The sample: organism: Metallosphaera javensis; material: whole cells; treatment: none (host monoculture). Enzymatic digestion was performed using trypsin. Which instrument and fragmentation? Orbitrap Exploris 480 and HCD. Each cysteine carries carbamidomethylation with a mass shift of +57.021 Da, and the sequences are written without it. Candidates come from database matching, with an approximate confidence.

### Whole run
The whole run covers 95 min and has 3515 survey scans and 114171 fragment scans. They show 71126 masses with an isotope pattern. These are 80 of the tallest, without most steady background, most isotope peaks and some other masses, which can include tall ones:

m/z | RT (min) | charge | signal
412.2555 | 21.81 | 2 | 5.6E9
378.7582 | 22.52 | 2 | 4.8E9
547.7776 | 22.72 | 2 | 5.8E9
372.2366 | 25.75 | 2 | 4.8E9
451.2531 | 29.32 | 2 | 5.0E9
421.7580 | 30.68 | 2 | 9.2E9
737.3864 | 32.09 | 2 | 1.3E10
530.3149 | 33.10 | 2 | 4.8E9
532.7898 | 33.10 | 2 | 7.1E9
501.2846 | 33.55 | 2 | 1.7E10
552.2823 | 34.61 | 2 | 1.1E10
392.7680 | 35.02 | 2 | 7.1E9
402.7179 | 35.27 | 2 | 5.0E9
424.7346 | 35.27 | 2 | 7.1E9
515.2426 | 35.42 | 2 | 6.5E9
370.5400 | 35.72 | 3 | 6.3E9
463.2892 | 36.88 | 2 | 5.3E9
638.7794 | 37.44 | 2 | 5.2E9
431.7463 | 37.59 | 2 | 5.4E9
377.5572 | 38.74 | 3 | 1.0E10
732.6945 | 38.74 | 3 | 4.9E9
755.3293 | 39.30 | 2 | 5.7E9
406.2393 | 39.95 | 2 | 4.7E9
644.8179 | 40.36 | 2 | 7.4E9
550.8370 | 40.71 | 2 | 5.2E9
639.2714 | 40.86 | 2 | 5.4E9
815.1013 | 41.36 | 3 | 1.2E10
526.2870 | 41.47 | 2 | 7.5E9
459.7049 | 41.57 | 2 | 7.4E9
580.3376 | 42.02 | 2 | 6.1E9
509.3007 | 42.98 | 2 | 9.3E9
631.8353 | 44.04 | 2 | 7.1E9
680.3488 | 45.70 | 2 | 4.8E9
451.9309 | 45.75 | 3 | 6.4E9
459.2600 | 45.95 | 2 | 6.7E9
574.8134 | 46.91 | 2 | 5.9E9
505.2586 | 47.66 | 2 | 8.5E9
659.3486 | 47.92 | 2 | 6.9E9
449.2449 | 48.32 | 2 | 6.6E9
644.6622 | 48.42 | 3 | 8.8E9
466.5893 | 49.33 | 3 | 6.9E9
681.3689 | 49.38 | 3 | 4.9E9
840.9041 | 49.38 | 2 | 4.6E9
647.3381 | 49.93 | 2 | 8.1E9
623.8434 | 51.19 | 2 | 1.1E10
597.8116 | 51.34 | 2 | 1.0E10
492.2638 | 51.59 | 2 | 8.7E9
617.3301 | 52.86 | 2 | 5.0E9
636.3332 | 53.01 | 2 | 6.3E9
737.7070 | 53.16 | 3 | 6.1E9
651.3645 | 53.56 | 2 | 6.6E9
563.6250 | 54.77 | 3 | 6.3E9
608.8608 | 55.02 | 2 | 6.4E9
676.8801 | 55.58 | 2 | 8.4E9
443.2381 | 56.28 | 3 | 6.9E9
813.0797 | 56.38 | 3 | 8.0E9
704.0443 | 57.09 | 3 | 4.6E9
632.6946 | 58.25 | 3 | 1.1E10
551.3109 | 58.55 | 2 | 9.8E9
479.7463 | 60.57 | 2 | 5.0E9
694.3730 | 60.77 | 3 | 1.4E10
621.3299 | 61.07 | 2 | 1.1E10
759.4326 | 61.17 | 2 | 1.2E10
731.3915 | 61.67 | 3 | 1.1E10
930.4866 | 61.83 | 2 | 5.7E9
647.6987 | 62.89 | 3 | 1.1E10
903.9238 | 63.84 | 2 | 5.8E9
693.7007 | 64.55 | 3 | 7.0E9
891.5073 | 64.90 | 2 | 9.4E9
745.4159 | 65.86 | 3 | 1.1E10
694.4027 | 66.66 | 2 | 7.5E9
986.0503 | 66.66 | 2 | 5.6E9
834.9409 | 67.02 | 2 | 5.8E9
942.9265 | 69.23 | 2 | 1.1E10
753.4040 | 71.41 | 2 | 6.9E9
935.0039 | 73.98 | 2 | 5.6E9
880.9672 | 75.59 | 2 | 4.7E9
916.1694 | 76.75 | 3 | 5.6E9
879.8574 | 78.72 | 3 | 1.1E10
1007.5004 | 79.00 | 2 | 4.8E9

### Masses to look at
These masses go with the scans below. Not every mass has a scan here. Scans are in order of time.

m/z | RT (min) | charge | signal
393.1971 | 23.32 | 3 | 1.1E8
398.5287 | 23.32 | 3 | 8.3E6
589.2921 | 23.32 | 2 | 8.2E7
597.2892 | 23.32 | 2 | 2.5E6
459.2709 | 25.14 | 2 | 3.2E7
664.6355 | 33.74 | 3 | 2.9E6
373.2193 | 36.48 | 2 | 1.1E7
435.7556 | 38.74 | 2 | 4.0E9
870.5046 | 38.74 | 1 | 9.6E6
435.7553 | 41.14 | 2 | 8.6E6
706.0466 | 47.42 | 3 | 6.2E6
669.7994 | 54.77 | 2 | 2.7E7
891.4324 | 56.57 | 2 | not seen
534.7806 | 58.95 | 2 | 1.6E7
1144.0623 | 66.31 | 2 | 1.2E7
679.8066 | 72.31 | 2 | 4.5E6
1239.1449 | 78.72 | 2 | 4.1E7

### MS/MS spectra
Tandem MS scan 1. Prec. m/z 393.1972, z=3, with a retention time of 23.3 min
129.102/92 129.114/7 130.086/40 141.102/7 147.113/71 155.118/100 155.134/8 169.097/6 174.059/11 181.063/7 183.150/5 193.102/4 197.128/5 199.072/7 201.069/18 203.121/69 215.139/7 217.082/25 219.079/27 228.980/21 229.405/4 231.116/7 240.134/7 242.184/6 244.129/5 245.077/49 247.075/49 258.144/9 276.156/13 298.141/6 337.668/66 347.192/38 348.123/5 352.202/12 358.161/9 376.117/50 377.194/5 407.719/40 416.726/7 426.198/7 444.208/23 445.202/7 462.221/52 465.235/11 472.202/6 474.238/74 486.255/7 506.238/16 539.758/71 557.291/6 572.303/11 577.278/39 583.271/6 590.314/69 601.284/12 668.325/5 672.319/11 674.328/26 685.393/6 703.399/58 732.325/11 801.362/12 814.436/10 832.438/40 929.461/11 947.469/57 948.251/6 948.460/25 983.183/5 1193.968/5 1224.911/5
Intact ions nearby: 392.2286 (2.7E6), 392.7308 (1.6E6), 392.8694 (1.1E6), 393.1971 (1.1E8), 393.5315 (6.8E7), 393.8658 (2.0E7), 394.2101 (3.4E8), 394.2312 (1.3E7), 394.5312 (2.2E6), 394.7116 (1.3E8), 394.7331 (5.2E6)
What each peak is: 129.102 y1-H2O+, 130.086 y1-NH3+, 147.113 y1+, 203.121 a2+, 217.082 internal DE-CO, 219.079 internal MD-CO, 231.116 b2+, 242.184 internal IK, 244.129 internal KD, 245.077 internal DE, 247.075 internal MD, 258.144 y2-H2O+, 276.156 y2+, 347.192 y3+, 352.202 y6++, 358.161 internal DEI, 376.117 internal MDE, 407.719 y7-H2O++, 416.726 y7++, 444.208 y4-H2O+, 462.221 y4+, 465.235 y8-H2O++, 474.238 y8++, 486.255 internal DEIK, 539.758 y9++, 572.303 y5-H2O+, 590.314 y5+, 685.393 y6-H2O+, 703.399 y6+, 814.436 y7-H2O+, 832.438 y7+, 929.461 y8-H2O+, 947.469 y8+
Suggested sequence: VMDEIKDAEK (99%)

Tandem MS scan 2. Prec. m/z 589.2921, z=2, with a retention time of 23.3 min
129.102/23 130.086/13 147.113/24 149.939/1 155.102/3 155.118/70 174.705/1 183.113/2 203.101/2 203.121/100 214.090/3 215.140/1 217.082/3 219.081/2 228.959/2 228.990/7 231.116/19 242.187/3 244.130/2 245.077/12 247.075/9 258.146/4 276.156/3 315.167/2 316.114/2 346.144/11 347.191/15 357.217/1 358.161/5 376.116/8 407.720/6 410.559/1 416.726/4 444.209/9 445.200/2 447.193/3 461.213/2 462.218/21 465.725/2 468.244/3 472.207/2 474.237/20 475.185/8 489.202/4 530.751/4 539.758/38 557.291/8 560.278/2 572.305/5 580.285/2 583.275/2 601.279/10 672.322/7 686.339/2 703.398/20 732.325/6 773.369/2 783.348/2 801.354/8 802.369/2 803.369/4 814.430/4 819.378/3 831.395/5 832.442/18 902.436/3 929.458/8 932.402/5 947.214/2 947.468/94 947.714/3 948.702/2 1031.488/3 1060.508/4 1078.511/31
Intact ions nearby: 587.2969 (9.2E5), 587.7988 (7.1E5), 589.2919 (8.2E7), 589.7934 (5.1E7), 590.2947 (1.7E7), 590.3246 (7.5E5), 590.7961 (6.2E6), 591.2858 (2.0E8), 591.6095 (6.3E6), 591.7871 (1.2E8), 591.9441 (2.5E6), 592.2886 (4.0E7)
The same neutral mass as scan 1, at another charge and at about the same time. The peaks in common include that scan's y3+, y4+, y6+, y7+, y7++, y8+, y8++ and y9++.
What each peak is: 129.102 y1-H2O+, 130.086 y1-NH3+, 147.113 y1+, 203.121 a2+, 217.082 internal DE-CO, 219.081 internal MD-CO, 231.116 b2+, 242.187 internal IK, 244.130 internal KD, 245.077 internal DE, 247.075 internal MD, 258.146 y2-H2O+, 276.156 y2+, 315.167 internal KDA, 316.114 internal DAE, 346.144 b3+, 347.191 y3+, 358.161 internal DEI, 376.116 internal MDE, 407.720 y7-H2O++, 416.726 y7++, 444.209 y4-H2O+, 445.200 y4-NH3+, 447.193 a4+, 462.218 y4+, 465.725 y8-NH3++, 474.237 y8++, 475.185 b4+, 489.202 internal MDEI, 530.751 y9-H2O++, 539.758 y9++, 572.305 y5-H2O+, 580.285 precursor-H2O++, 703.398 y6+, 814.430 y7-H2O+, 831.395 b7+, 832.442 y7+, 902.436 b8+, 929.458 y8-H2O+, 947.468 y8+, 1060.508 y9-H2O+, 1078.511 y9+
Suggested sequence: VMDEIKDAEK (99%)

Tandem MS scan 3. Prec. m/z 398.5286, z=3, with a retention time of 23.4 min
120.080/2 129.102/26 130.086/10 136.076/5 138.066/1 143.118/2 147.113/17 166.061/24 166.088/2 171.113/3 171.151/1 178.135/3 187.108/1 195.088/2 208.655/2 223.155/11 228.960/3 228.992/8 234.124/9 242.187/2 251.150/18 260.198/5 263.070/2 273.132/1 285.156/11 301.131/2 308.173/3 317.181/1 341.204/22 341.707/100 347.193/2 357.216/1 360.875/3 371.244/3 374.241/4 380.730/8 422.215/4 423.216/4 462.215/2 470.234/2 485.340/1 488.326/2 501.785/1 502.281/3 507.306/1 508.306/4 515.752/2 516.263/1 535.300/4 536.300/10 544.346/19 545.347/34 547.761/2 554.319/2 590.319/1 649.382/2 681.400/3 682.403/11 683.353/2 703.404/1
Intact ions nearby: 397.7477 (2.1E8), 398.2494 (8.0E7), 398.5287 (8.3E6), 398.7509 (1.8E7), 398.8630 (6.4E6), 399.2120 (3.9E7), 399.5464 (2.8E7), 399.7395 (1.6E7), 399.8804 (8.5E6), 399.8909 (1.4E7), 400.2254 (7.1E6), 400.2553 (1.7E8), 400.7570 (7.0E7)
Compared with scan 1, the neutral mass is about 15.99 Da heavier. Recurring here: scan 1's y1+, y3+, y4+, y5+ and y6+. Shifted by that mass, divided by the ion's charge: that scan's y9++ to 547.761.
What each peak is: 129.102 y1-H2O+, 130.086 y1-NH3+, 147.113 y1+, 347.193 y3+, 462.215 y4+, 547.761 y9++, 590.319 y5+, 703.404 y6+
Suggested sequence: VM[Oxidation]DEIKDAEK (90%)

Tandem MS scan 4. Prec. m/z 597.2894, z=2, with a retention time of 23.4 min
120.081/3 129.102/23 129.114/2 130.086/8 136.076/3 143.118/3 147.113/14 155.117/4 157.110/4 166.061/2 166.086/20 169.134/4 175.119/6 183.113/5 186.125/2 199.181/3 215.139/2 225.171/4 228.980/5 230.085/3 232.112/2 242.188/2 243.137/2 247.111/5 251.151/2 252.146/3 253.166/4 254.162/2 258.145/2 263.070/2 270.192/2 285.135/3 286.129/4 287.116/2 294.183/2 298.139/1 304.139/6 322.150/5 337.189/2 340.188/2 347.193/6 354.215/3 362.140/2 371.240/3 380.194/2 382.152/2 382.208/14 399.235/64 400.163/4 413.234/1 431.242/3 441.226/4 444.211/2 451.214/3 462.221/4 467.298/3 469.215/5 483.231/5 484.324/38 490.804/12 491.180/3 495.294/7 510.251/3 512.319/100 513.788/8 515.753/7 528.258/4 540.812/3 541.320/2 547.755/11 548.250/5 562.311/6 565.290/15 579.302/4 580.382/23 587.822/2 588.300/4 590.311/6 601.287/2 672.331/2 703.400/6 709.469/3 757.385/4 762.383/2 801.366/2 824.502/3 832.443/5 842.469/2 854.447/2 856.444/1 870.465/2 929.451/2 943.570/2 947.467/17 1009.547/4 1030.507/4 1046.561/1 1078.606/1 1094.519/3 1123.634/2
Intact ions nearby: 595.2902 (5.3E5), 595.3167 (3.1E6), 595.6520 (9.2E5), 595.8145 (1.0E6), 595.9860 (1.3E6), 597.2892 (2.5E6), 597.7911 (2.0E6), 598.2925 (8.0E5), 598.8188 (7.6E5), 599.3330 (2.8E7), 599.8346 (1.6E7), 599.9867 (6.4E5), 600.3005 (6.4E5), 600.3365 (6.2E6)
Same neutral mass as scan 3, in a different charge state and at about the same time. The peaks in common include scan 3's y1+, y3+, y4+, y5+, y6+ and y9++.
What each peak is: 129.102 y1-H2O+, 130.086 y1-NH3+, 147.113 y1+, 183.113 b2-CH4SO+, 247.111 b2+, 258.145 y2-H2O+, 298.139 b3-CH4SO+, 347.193 y3+, 362.140 b3+, 444.211 y4-H2O+, 462.221 y4+, 491.180 b4+, 515.753 y9-CH4SO++, 547.755 y9++, 565.290 precursor-CH4SO++, 590.311 y5+, 703.400 y6+, 832.443 y7+, 929.451 y8-H2O+, 947.467 y8+, 1030.507 y9-CH4SO+, 1094.519 y9+
Suggested sequence: VM[Oxidation]DEIKDAEK (99%)

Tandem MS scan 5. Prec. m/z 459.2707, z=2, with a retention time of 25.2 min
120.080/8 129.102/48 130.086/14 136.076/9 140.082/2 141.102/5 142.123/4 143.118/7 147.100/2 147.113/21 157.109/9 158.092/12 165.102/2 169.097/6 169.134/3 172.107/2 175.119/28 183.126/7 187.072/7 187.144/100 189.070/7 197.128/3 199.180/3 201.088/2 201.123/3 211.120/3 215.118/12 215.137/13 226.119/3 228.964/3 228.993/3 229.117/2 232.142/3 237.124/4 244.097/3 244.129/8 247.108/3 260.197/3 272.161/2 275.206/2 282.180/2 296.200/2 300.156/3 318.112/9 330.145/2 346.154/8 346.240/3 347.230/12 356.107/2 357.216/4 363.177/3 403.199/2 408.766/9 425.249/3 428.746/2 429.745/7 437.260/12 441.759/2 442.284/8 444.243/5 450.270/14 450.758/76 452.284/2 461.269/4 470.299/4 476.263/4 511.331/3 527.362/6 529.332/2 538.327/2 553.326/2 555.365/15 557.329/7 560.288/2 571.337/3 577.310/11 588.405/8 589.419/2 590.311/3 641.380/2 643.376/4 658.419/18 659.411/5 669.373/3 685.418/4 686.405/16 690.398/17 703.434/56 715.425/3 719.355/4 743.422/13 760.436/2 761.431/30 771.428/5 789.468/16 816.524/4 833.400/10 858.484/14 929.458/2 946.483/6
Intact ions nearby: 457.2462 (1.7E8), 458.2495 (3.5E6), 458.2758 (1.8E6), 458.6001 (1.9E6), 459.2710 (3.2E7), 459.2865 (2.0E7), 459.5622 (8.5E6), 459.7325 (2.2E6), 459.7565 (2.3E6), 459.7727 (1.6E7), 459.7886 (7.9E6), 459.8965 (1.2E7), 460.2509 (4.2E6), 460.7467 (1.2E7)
What each peak is: 157.109 y1-H2O+, 158.092 y1-NH3+, 175.119 y1+, 211.120 b2-NH3+, 215.118 y2-NH3+, 232.142 y2+, 346.154 y3-NH3+, 363.177 y3+, 403.199 internal TIMG, 425.249 b4-NH3+, 442.284 b4+, 450.270 precursor-H2O++, 450.758 precursor-NH3++, 476.263 y4+, 527.362 a5+, 538.327 b5-NH3+, 555.365 b5+, 560.288 y5-NH3+, 577.310 y5+, 669.373 b6-NH3+, 686.405 b6+, 690.398 y6+, 715.425 a7+, 743.422 b7+, 761.431 y7+
Suggested sequence: RALTIMGR (99%)
Likely co-fragmented peptide: MGEIINEEDAKK [z=3] - 147.113 y1+, 189.070 b2+, 275.206 y2+, 318.112 b3+, 461.269 y4+, 590.311 y5+, 719.355 y6+, 833.400 y7+, 946.483 y8+

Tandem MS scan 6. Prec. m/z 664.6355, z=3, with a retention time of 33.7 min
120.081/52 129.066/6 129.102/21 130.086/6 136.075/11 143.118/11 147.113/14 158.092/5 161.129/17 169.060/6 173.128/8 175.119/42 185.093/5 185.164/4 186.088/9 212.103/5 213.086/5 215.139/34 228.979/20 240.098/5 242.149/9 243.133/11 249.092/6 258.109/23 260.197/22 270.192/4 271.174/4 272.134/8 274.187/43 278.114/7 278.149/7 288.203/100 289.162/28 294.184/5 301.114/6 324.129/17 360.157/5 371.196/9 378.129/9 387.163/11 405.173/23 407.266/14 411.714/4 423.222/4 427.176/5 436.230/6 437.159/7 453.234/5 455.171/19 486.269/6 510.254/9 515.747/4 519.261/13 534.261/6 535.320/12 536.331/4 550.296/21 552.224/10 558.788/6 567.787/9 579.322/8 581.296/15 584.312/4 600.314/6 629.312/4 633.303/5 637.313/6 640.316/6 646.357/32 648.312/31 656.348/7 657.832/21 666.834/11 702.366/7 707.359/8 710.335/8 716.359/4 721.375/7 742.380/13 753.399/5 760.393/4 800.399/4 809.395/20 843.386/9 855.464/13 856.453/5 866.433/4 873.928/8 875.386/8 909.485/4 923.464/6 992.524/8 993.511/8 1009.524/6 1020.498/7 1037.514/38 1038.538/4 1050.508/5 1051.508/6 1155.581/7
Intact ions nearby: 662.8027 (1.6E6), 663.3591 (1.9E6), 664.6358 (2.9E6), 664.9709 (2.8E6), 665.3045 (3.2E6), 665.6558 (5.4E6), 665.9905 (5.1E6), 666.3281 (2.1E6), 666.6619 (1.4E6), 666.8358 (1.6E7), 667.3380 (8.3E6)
What each peak is: 136.075 imm Y, 158.092 y1-NH3+, 175.119 y1+, 215.139 a2+, 243.133 b2+, 274.187 y2+, 486.269 y4+, 600.314 y5+, 742.380 y7+, 855.464 y8+, 875.386 y15++, 992.524 y9+, 1155.581 y10+
Suggested sequence: LESCDTMYHLAANPDVR (99%)

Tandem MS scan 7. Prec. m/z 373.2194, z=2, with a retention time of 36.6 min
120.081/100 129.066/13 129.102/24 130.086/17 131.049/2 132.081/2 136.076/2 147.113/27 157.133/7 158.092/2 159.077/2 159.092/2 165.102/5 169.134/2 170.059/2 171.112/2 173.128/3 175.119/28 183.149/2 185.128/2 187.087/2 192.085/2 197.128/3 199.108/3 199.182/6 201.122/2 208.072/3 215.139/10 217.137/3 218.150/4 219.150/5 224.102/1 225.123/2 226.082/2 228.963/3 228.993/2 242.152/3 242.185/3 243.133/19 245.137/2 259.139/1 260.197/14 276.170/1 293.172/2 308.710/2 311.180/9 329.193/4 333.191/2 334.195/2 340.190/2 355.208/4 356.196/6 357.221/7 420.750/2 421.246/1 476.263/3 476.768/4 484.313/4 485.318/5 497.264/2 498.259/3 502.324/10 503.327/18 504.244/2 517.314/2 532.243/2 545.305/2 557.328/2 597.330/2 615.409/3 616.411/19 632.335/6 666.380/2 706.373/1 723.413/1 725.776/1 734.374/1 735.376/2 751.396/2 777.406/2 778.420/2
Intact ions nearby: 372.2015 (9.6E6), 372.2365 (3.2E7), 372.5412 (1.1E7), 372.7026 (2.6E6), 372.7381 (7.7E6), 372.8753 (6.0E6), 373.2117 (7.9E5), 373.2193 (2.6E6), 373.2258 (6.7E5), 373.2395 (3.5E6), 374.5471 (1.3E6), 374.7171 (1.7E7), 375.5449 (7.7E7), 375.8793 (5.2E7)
What each peak is: none made
Suggested sequence: unknown

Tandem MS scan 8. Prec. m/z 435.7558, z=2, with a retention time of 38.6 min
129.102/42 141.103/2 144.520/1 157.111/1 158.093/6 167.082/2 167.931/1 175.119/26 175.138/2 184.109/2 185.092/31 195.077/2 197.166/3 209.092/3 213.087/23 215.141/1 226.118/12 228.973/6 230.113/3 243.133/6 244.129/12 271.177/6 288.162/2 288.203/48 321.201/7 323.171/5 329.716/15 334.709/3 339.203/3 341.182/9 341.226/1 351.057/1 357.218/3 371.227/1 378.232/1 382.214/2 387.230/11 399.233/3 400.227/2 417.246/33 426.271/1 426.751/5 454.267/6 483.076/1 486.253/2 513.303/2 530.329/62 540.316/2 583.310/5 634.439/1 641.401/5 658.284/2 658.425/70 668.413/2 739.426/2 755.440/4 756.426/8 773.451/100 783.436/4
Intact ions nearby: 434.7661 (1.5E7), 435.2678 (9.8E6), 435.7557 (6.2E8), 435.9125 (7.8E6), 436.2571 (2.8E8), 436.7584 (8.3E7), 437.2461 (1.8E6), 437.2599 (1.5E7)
What each peak is: 158.093 y1-NH3+, 175.119 y1+, 185.092 a2+, 195.077 b2-H2O+, 213.087 b2+, 215.141 internal IE-CO, 243.133 internal IE, 244.129 internal DK, 271.177 y2-NH3+, 288.203 y2+, 321.201 y5-NH3++, 323.171 b3-H2O+, 329.716 y5++, 341.182 b3+, 371.227 internal KIE, 387.230 y6++, 399.233 y3-H2O+, 417.246 y3+, 426.271 a4+, 426.751 precursor-H2O++, 454.267 b4+, 486.253 internal DKIE, 513.303 y4-NH3+, 530.329 y4+, 583.310 b5+, 641.401 y5-NH3+, 658.425 y5+, 755.440 y6-H2O+, 756.426 y6-NH3+, 773.451 y6+
Suggested sequence: PDKIEIR (99%)

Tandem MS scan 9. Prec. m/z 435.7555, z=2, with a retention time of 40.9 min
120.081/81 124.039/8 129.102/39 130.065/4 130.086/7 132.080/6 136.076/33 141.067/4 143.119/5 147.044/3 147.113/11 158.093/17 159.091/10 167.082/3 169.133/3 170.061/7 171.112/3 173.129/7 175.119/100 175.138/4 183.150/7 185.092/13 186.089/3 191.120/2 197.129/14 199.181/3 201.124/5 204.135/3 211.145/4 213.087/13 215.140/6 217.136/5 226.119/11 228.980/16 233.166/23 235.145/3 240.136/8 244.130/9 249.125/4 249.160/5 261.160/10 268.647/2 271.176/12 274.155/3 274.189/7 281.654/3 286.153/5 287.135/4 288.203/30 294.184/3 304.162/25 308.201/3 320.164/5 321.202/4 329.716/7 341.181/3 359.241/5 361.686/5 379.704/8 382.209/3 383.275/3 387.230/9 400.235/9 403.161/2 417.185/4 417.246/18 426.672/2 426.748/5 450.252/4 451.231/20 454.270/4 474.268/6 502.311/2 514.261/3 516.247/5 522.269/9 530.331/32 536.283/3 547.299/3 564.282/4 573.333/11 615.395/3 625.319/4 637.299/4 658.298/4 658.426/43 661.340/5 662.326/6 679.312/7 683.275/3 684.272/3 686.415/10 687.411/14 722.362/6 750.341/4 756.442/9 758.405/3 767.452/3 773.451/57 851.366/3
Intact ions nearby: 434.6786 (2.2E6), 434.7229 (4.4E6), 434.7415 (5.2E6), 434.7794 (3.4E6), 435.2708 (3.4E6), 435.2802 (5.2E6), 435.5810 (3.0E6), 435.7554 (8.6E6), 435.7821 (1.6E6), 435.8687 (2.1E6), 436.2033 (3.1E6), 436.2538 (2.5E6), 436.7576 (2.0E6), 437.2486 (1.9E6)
The same precursor as scan 8, but 2 min later. The peaks in common include that scan's y1+, y2+, y3+, y4+, y5+, y5++, y6+ and y6++.
What each peak is: 158.093 y1-NH3+, 175.119 y1+, 185.092 a2+, 213.087 b2+, 271.176 y2-NH3+, 288.203 y2+, 321.202 y5-NH3++, 329.716 y5++, 341.181 b3+, 387.230 y6++, 417.246 y3+, 426.748 precursor-H2O++, 454.270 b4+, 530.331 y4+, 658.426 y5+, 773.451 y6+
Suggested sequence: PDKIEIR (99%)

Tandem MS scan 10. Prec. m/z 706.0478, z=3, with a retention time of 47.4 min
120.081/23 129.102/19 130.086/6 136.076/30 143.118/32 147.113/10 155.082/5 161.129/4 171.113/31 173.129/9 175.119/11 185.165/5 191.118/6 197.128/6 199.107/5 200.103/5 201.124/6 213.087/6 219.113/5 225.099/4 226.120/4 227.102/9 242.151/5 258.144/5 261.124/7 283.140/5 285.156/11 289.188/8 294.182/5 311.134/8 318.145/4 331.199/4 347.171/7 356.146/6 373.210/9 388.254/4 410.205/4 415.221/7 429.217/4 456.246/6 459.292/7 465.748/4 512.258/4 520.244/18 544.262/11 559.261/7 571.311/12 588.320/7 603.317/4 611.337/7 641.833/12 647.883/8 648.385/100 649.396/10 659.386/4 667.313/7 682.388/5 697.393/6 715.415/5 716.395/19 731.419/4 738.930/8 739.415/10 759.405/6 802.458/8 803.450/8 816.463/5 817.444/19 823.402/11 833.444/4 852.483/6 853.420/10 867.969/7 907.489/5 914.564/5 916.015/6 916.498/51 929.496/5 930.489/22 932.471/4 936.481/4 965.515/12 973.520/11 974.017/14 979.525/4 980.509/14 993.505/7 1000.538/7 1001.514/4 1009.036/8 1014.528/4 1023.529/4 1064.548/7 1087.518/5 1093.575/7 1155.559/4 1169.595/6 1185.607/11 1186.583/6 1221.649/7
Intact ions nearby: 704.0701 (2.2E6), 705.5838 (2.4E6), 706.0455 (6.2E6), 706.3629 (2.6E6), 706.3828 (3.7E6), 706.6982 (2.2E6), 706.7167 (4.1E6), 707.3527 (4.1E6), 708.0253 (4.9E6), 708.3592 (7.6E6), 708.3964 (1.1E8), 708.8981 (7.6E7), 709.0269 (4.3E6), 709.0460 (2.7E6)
What each peak is: none made
Suggested sequence: no reliable match

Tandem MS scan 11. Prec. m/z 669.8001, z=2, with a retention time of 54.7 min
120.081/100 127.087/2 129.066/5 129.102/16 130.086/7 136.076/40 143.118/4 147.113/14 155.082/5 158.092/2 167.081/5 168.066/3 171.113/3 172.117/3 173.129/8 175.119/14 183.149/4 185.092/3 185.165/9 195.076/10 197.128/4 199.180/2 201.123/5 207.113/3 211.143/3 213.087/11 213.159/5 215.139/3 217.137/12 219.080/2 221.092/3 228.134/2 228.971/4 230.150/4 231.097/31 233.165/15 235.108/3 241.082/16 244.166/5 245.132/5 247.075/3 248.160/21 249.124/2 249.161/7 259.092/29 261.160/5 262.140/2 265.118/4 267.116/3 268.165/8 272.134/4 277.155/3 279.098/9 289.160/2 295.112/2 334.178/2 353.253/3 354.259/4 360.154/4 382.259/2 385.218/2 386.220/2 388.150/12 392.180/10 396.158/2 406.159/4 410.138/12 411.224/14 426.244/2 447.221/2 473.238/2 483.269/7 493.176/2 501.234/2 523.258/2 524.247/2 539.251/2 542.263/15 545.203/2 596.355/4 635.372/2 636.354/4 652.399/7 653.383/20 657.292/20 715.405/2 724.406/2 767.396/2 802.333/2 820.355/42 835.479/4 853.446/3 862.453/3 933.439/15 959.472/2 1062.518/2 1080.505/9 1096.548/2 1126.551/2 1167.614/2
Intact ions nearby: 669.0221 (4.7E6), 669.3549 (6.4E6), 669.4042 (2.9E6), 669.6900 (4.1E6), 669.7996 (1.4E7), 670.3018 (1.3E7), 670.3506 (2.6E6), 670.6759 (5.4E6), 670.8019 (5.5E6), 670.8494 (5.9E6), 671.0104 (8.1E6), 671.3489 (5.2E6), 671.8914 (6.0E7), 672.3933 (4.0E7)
What each peak is: 120.081 imm F, 129.102 y1-H2O+, 130.086 y1-NH3+, 136.076 imm Y, 147.113 y1+, 219.080 internal DM-CO, 230.150 y2-H2O+, 231.097 a2+, 233.165 internal FL-CO, 241.082 b2-H2O+, 247.075 internal DM, 248.160 y2+, 249.161 internal LY-CO, 259.092 b2+, 261.160 internal FL, 265.118 internal YT, 267.116 internal MY-CO, 277.155 internal LY, 279.098 internal YD, 295.112 internal MY, 388.150 b3-H2O+, 392.180 internal LYD, 396.158 internal MYT, 406.159 b3+, 410.138 internal YDM, 411.224 y3+, 501.234 b4-H2O+, 539.251 internal FLYD, 542.263 y4+, 657.292 y5+, 820.355 y6+, 933.439 y7+, 1080.505 y8+
Suggested sequence: EEFLYDMYTK (99%)

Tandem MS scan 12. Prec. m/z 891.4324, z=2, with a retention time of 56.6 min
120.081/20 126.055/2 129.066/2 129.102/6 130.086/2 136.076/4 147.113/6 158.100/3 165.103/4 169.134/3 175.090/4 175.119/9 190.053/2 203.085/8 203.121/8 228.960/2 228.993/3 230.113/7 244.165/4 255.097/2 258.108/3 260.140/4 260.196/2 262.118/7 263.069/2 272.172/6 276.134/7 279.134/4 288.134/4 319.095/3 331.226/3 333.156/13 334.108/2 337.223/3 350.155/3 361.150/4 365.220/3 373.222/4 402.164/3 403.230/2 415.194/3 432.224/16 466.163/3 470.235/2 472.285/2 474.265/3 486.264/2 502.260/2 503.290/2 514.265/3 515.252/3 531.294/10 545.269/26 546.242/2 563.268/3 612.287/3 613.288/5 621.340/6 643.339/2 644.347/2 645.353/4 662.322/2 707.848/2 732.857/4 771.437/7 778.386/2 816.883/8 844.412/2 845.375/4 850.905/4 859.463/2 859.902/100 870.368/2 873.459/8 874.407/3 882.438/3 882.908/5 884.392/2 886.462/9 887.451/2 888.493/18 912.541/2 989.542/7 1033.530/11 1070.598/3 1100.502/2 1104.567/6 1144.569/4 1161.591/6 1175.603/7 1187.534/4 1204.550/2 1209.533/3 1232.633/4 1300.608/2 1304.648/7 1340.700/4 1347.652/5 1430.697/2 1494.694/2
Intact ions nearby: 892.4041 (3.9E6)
What each peak is: 120.081 imm F, 129.102 y1-H2O+, 130.086 y1-NH3+, 147.113 y1+, 175.090 a2+, 203.085 b2+, 333.156 internal FAN, 350.155 b3+, 403.230 y4+, 474.265 y5+, 486.264 y10-H2O++, 621.340 y6+, 707.848 y14-H2O++, 888.493 y9+, 989.542 y10+, 1104.567 y11+, 1175.603 y12+, 1304.648 y13+
Suggested sequence: MAFQEADTPGIFANAAK (99%)

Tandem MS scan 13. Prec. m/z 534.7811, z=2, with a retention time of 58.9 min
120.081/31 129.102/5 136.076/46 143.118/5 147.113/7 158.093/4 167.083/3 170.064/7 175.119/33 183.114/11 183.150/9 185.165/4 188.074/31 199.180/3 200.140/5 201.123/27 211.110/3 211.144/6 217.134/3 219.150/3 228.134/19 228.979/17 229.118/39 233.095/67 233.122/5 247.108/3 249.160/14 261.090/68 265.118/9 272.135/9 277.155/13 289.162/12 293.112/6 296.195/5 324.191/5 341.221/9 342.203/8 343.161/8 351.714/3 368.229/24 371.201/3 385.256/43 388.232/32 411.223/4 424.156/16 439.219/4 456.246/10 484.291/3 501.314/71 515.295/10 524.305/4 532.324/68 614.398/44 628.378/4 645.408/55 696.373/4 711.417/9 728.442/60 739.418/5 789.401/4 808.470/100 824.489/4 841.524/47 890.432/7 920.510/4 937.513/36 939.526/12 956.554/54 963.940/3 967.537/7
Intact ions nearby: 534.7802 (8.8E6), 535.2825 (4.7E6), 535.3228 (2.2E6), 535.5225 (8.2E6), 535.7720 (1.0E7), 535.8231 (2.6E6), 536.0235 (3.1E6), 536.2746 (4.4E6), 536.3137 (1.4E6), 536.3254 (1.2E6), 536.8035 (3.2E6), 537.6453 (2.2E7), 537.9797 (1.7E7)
What each peak is: 120.081 imm F, 136.076 imm Y, 158.093 y1-NH3+, 175.119 y1+, 183.150 internal PI-CO, 211.144 internal PI, 233.095 a2+, 249.160 internal YL-CO, 261.090 b2+, 265.118 internal EY-CO, 277.155 internal YL, 293.112 internal EY, 368.229 y3-NH3+, 385.256 y3+, 424.156 b3+, 515.295 y4-NH3+, 532.324 y4+, 628.378 y5-NH3+, 645.408 y5+, 808.470 y6+, 937.513 y7+
Suggested sequence: MEYLFPIR (99%)

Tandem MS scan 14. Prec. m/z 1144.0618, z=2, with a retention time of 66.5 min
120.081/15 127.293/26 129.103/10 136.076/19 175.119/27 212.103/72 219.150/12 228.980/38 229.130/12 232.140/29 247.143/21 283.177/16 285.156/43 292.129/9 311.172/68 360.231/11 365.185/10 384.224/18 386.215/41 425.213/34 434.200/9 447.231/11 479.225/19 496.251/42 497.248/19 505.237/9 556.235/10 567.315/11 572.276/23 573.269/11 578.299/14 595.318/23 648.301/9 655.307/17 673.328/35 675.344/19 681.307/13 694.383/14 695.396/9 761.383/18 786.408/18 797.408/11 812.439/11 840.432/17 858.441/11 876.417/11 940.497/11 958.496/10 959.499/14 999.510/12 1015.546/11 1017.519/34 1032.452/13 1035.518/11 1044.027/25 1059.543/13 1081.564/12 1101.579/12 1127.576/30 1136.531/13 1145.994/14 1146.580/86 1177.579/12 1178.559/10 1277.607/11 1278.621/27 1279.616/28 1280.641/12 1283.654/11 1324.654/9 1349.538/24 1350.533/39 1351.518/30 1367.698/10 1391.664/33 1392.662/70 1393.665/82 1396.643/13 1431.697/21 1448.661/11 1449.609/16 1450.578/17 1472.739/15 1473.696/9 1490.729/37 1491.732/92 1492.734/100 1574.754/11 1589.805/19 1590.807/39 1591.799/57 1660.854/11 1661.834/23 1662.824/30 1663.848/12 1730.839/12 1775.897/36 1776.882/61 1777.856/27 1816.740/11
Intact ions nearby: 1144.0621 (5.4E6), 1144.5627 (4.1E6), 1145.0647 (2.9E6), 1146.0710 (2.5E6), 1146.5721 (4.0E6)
What each peak is: 129.103 y1-H2O+, 311.172 y3-H2O+, 497.248 y5-H2O+, 572.276 y6+, 655.307 y7-H2O+, 673.328 y7+, 681.307 b7-NH3+, 786.408 y8+, 797.408 b8+, 958.496 y10+, 1059.543 y11+, 1146.580 y12+, 1391.664 y14+, 1472.739 y15-H2O+, 1473.696 y15-NH3+, 1490.729 y15+, 1589.805 y16+, 1660.854 y17+
Suggested sequence: AMPNVNAVVNMSTTAITGEGE[Dehydrated]AK (35%) or another sequence or form (65%)

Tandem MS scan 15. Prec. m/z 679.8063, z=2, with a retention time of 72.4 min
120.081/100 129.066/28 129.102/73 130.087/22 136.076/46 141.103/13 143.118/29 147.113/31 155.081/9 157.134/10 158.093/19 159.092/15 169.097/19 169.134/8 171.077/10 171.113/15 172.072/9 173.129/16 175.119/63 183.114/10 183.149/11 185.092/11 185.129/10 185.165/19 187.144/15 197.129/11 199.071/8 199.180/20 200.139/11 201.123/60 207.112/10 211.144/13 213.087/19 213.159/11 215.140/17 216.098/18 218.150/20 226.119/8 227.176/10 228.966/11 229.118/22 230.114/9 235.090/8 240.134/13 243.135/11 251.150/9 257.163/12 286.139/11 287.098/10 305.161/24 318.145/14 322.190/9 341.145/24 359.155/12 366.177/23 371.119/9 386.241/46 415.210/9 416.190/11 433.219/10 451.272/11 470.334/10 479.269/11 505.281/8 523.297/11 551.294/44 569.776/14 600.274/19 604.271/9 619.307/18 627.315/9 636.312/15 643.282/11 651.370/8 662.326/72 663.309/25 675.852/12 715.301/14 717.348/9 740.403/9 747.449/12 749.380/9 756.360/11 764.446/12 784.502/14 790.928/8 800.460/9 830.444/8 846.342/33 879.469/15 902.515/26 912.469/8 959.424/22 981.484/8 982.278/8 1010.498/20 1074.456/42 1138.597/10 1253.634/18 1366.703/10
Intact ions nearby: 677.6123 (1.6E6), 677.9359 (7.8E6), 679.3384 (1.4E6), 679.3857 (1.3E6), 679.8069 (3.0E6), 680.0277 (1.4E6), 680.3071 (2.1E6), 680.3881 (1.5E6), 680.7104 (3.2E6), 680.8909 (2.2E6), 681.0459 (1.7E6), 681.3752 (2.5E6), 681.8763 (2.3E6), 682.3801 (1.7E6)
What each peak is: 120.081 imm F, 136.076 imm Y, 172.072 b3+, 600.274 y4+, 715.301 y5+, 846.342 y6+, 959.424 y7+, 1074.456 y8+
Suggested sequence: GGGIDIMDYFRD (90%)

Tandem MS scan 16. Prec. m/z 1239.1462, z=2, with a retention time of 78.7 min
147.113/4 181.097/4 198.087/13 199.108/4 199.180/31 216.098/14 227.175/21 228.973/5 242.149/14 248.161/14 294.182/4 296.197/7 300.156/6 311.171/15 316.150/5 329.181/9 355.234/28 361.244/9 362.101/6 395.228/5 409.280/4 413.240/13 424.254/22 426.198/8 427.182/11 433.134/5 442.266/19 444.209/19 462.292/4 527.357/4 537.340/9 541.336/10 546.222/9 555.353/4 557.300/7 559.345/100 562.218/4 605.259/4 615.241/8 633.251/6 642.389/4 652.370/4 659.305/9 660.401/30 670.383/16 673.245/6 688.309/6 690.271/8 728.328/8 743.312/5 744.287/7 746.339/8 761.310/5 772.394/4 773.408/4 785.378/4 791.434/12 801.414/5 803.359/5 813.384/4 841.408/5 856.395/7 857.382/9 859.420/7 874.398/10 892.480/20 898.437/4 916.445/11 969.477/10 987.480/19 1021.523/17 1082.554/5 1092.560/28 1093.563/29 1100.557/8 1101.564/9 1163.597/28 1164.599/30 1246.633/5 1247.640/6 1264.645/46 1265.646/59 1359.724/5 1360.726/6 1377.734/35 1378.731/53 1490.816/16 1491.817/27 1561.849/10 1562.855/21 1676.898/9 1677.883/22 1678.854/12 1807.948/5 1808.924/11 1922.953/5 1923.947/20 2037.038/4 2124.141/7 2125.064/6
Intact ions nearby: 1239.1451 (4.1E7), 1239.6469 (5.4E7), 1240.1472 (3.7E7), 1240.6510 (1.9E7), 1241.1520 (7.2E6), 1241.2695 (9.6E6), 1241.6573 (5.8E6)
What each peak is: none made
Suggested sequence: no confident match

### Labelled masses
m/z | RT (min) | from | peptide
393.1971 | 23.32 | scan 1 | VMDEIKDAEK
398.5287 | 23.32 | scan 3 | VM[Oxidation]DEIKDAEK
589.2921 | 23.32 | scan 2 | VMDEIKDAEK
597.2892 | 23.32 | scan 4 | VM[Oxidation]DEIKDAEK
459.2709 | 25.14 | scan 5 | RALTIMGR
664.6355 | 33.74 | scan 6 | LESCDTMYHLAANPDVR
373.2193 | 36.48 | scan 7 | no label
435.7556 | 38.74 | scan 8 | PDKIEIR
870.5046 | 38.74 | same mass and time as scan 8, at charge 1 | PDKIEIR
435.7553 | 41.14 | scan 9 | PDKIEIR
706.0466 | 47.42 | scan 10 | no label
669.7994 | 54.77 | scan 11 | EEFLYDMYTK
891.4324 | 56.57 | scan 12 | MAFQEADTPGIFANAAK
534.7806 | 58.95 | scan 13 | MEYLFPIR
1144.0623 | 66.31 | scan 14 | AMPNVNAVVNMSTTAITGEGE[Dehydrated]AK (only a guess)
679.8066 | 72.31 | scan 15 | GGGIDIMDYFRD
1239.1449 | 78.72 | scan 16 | no label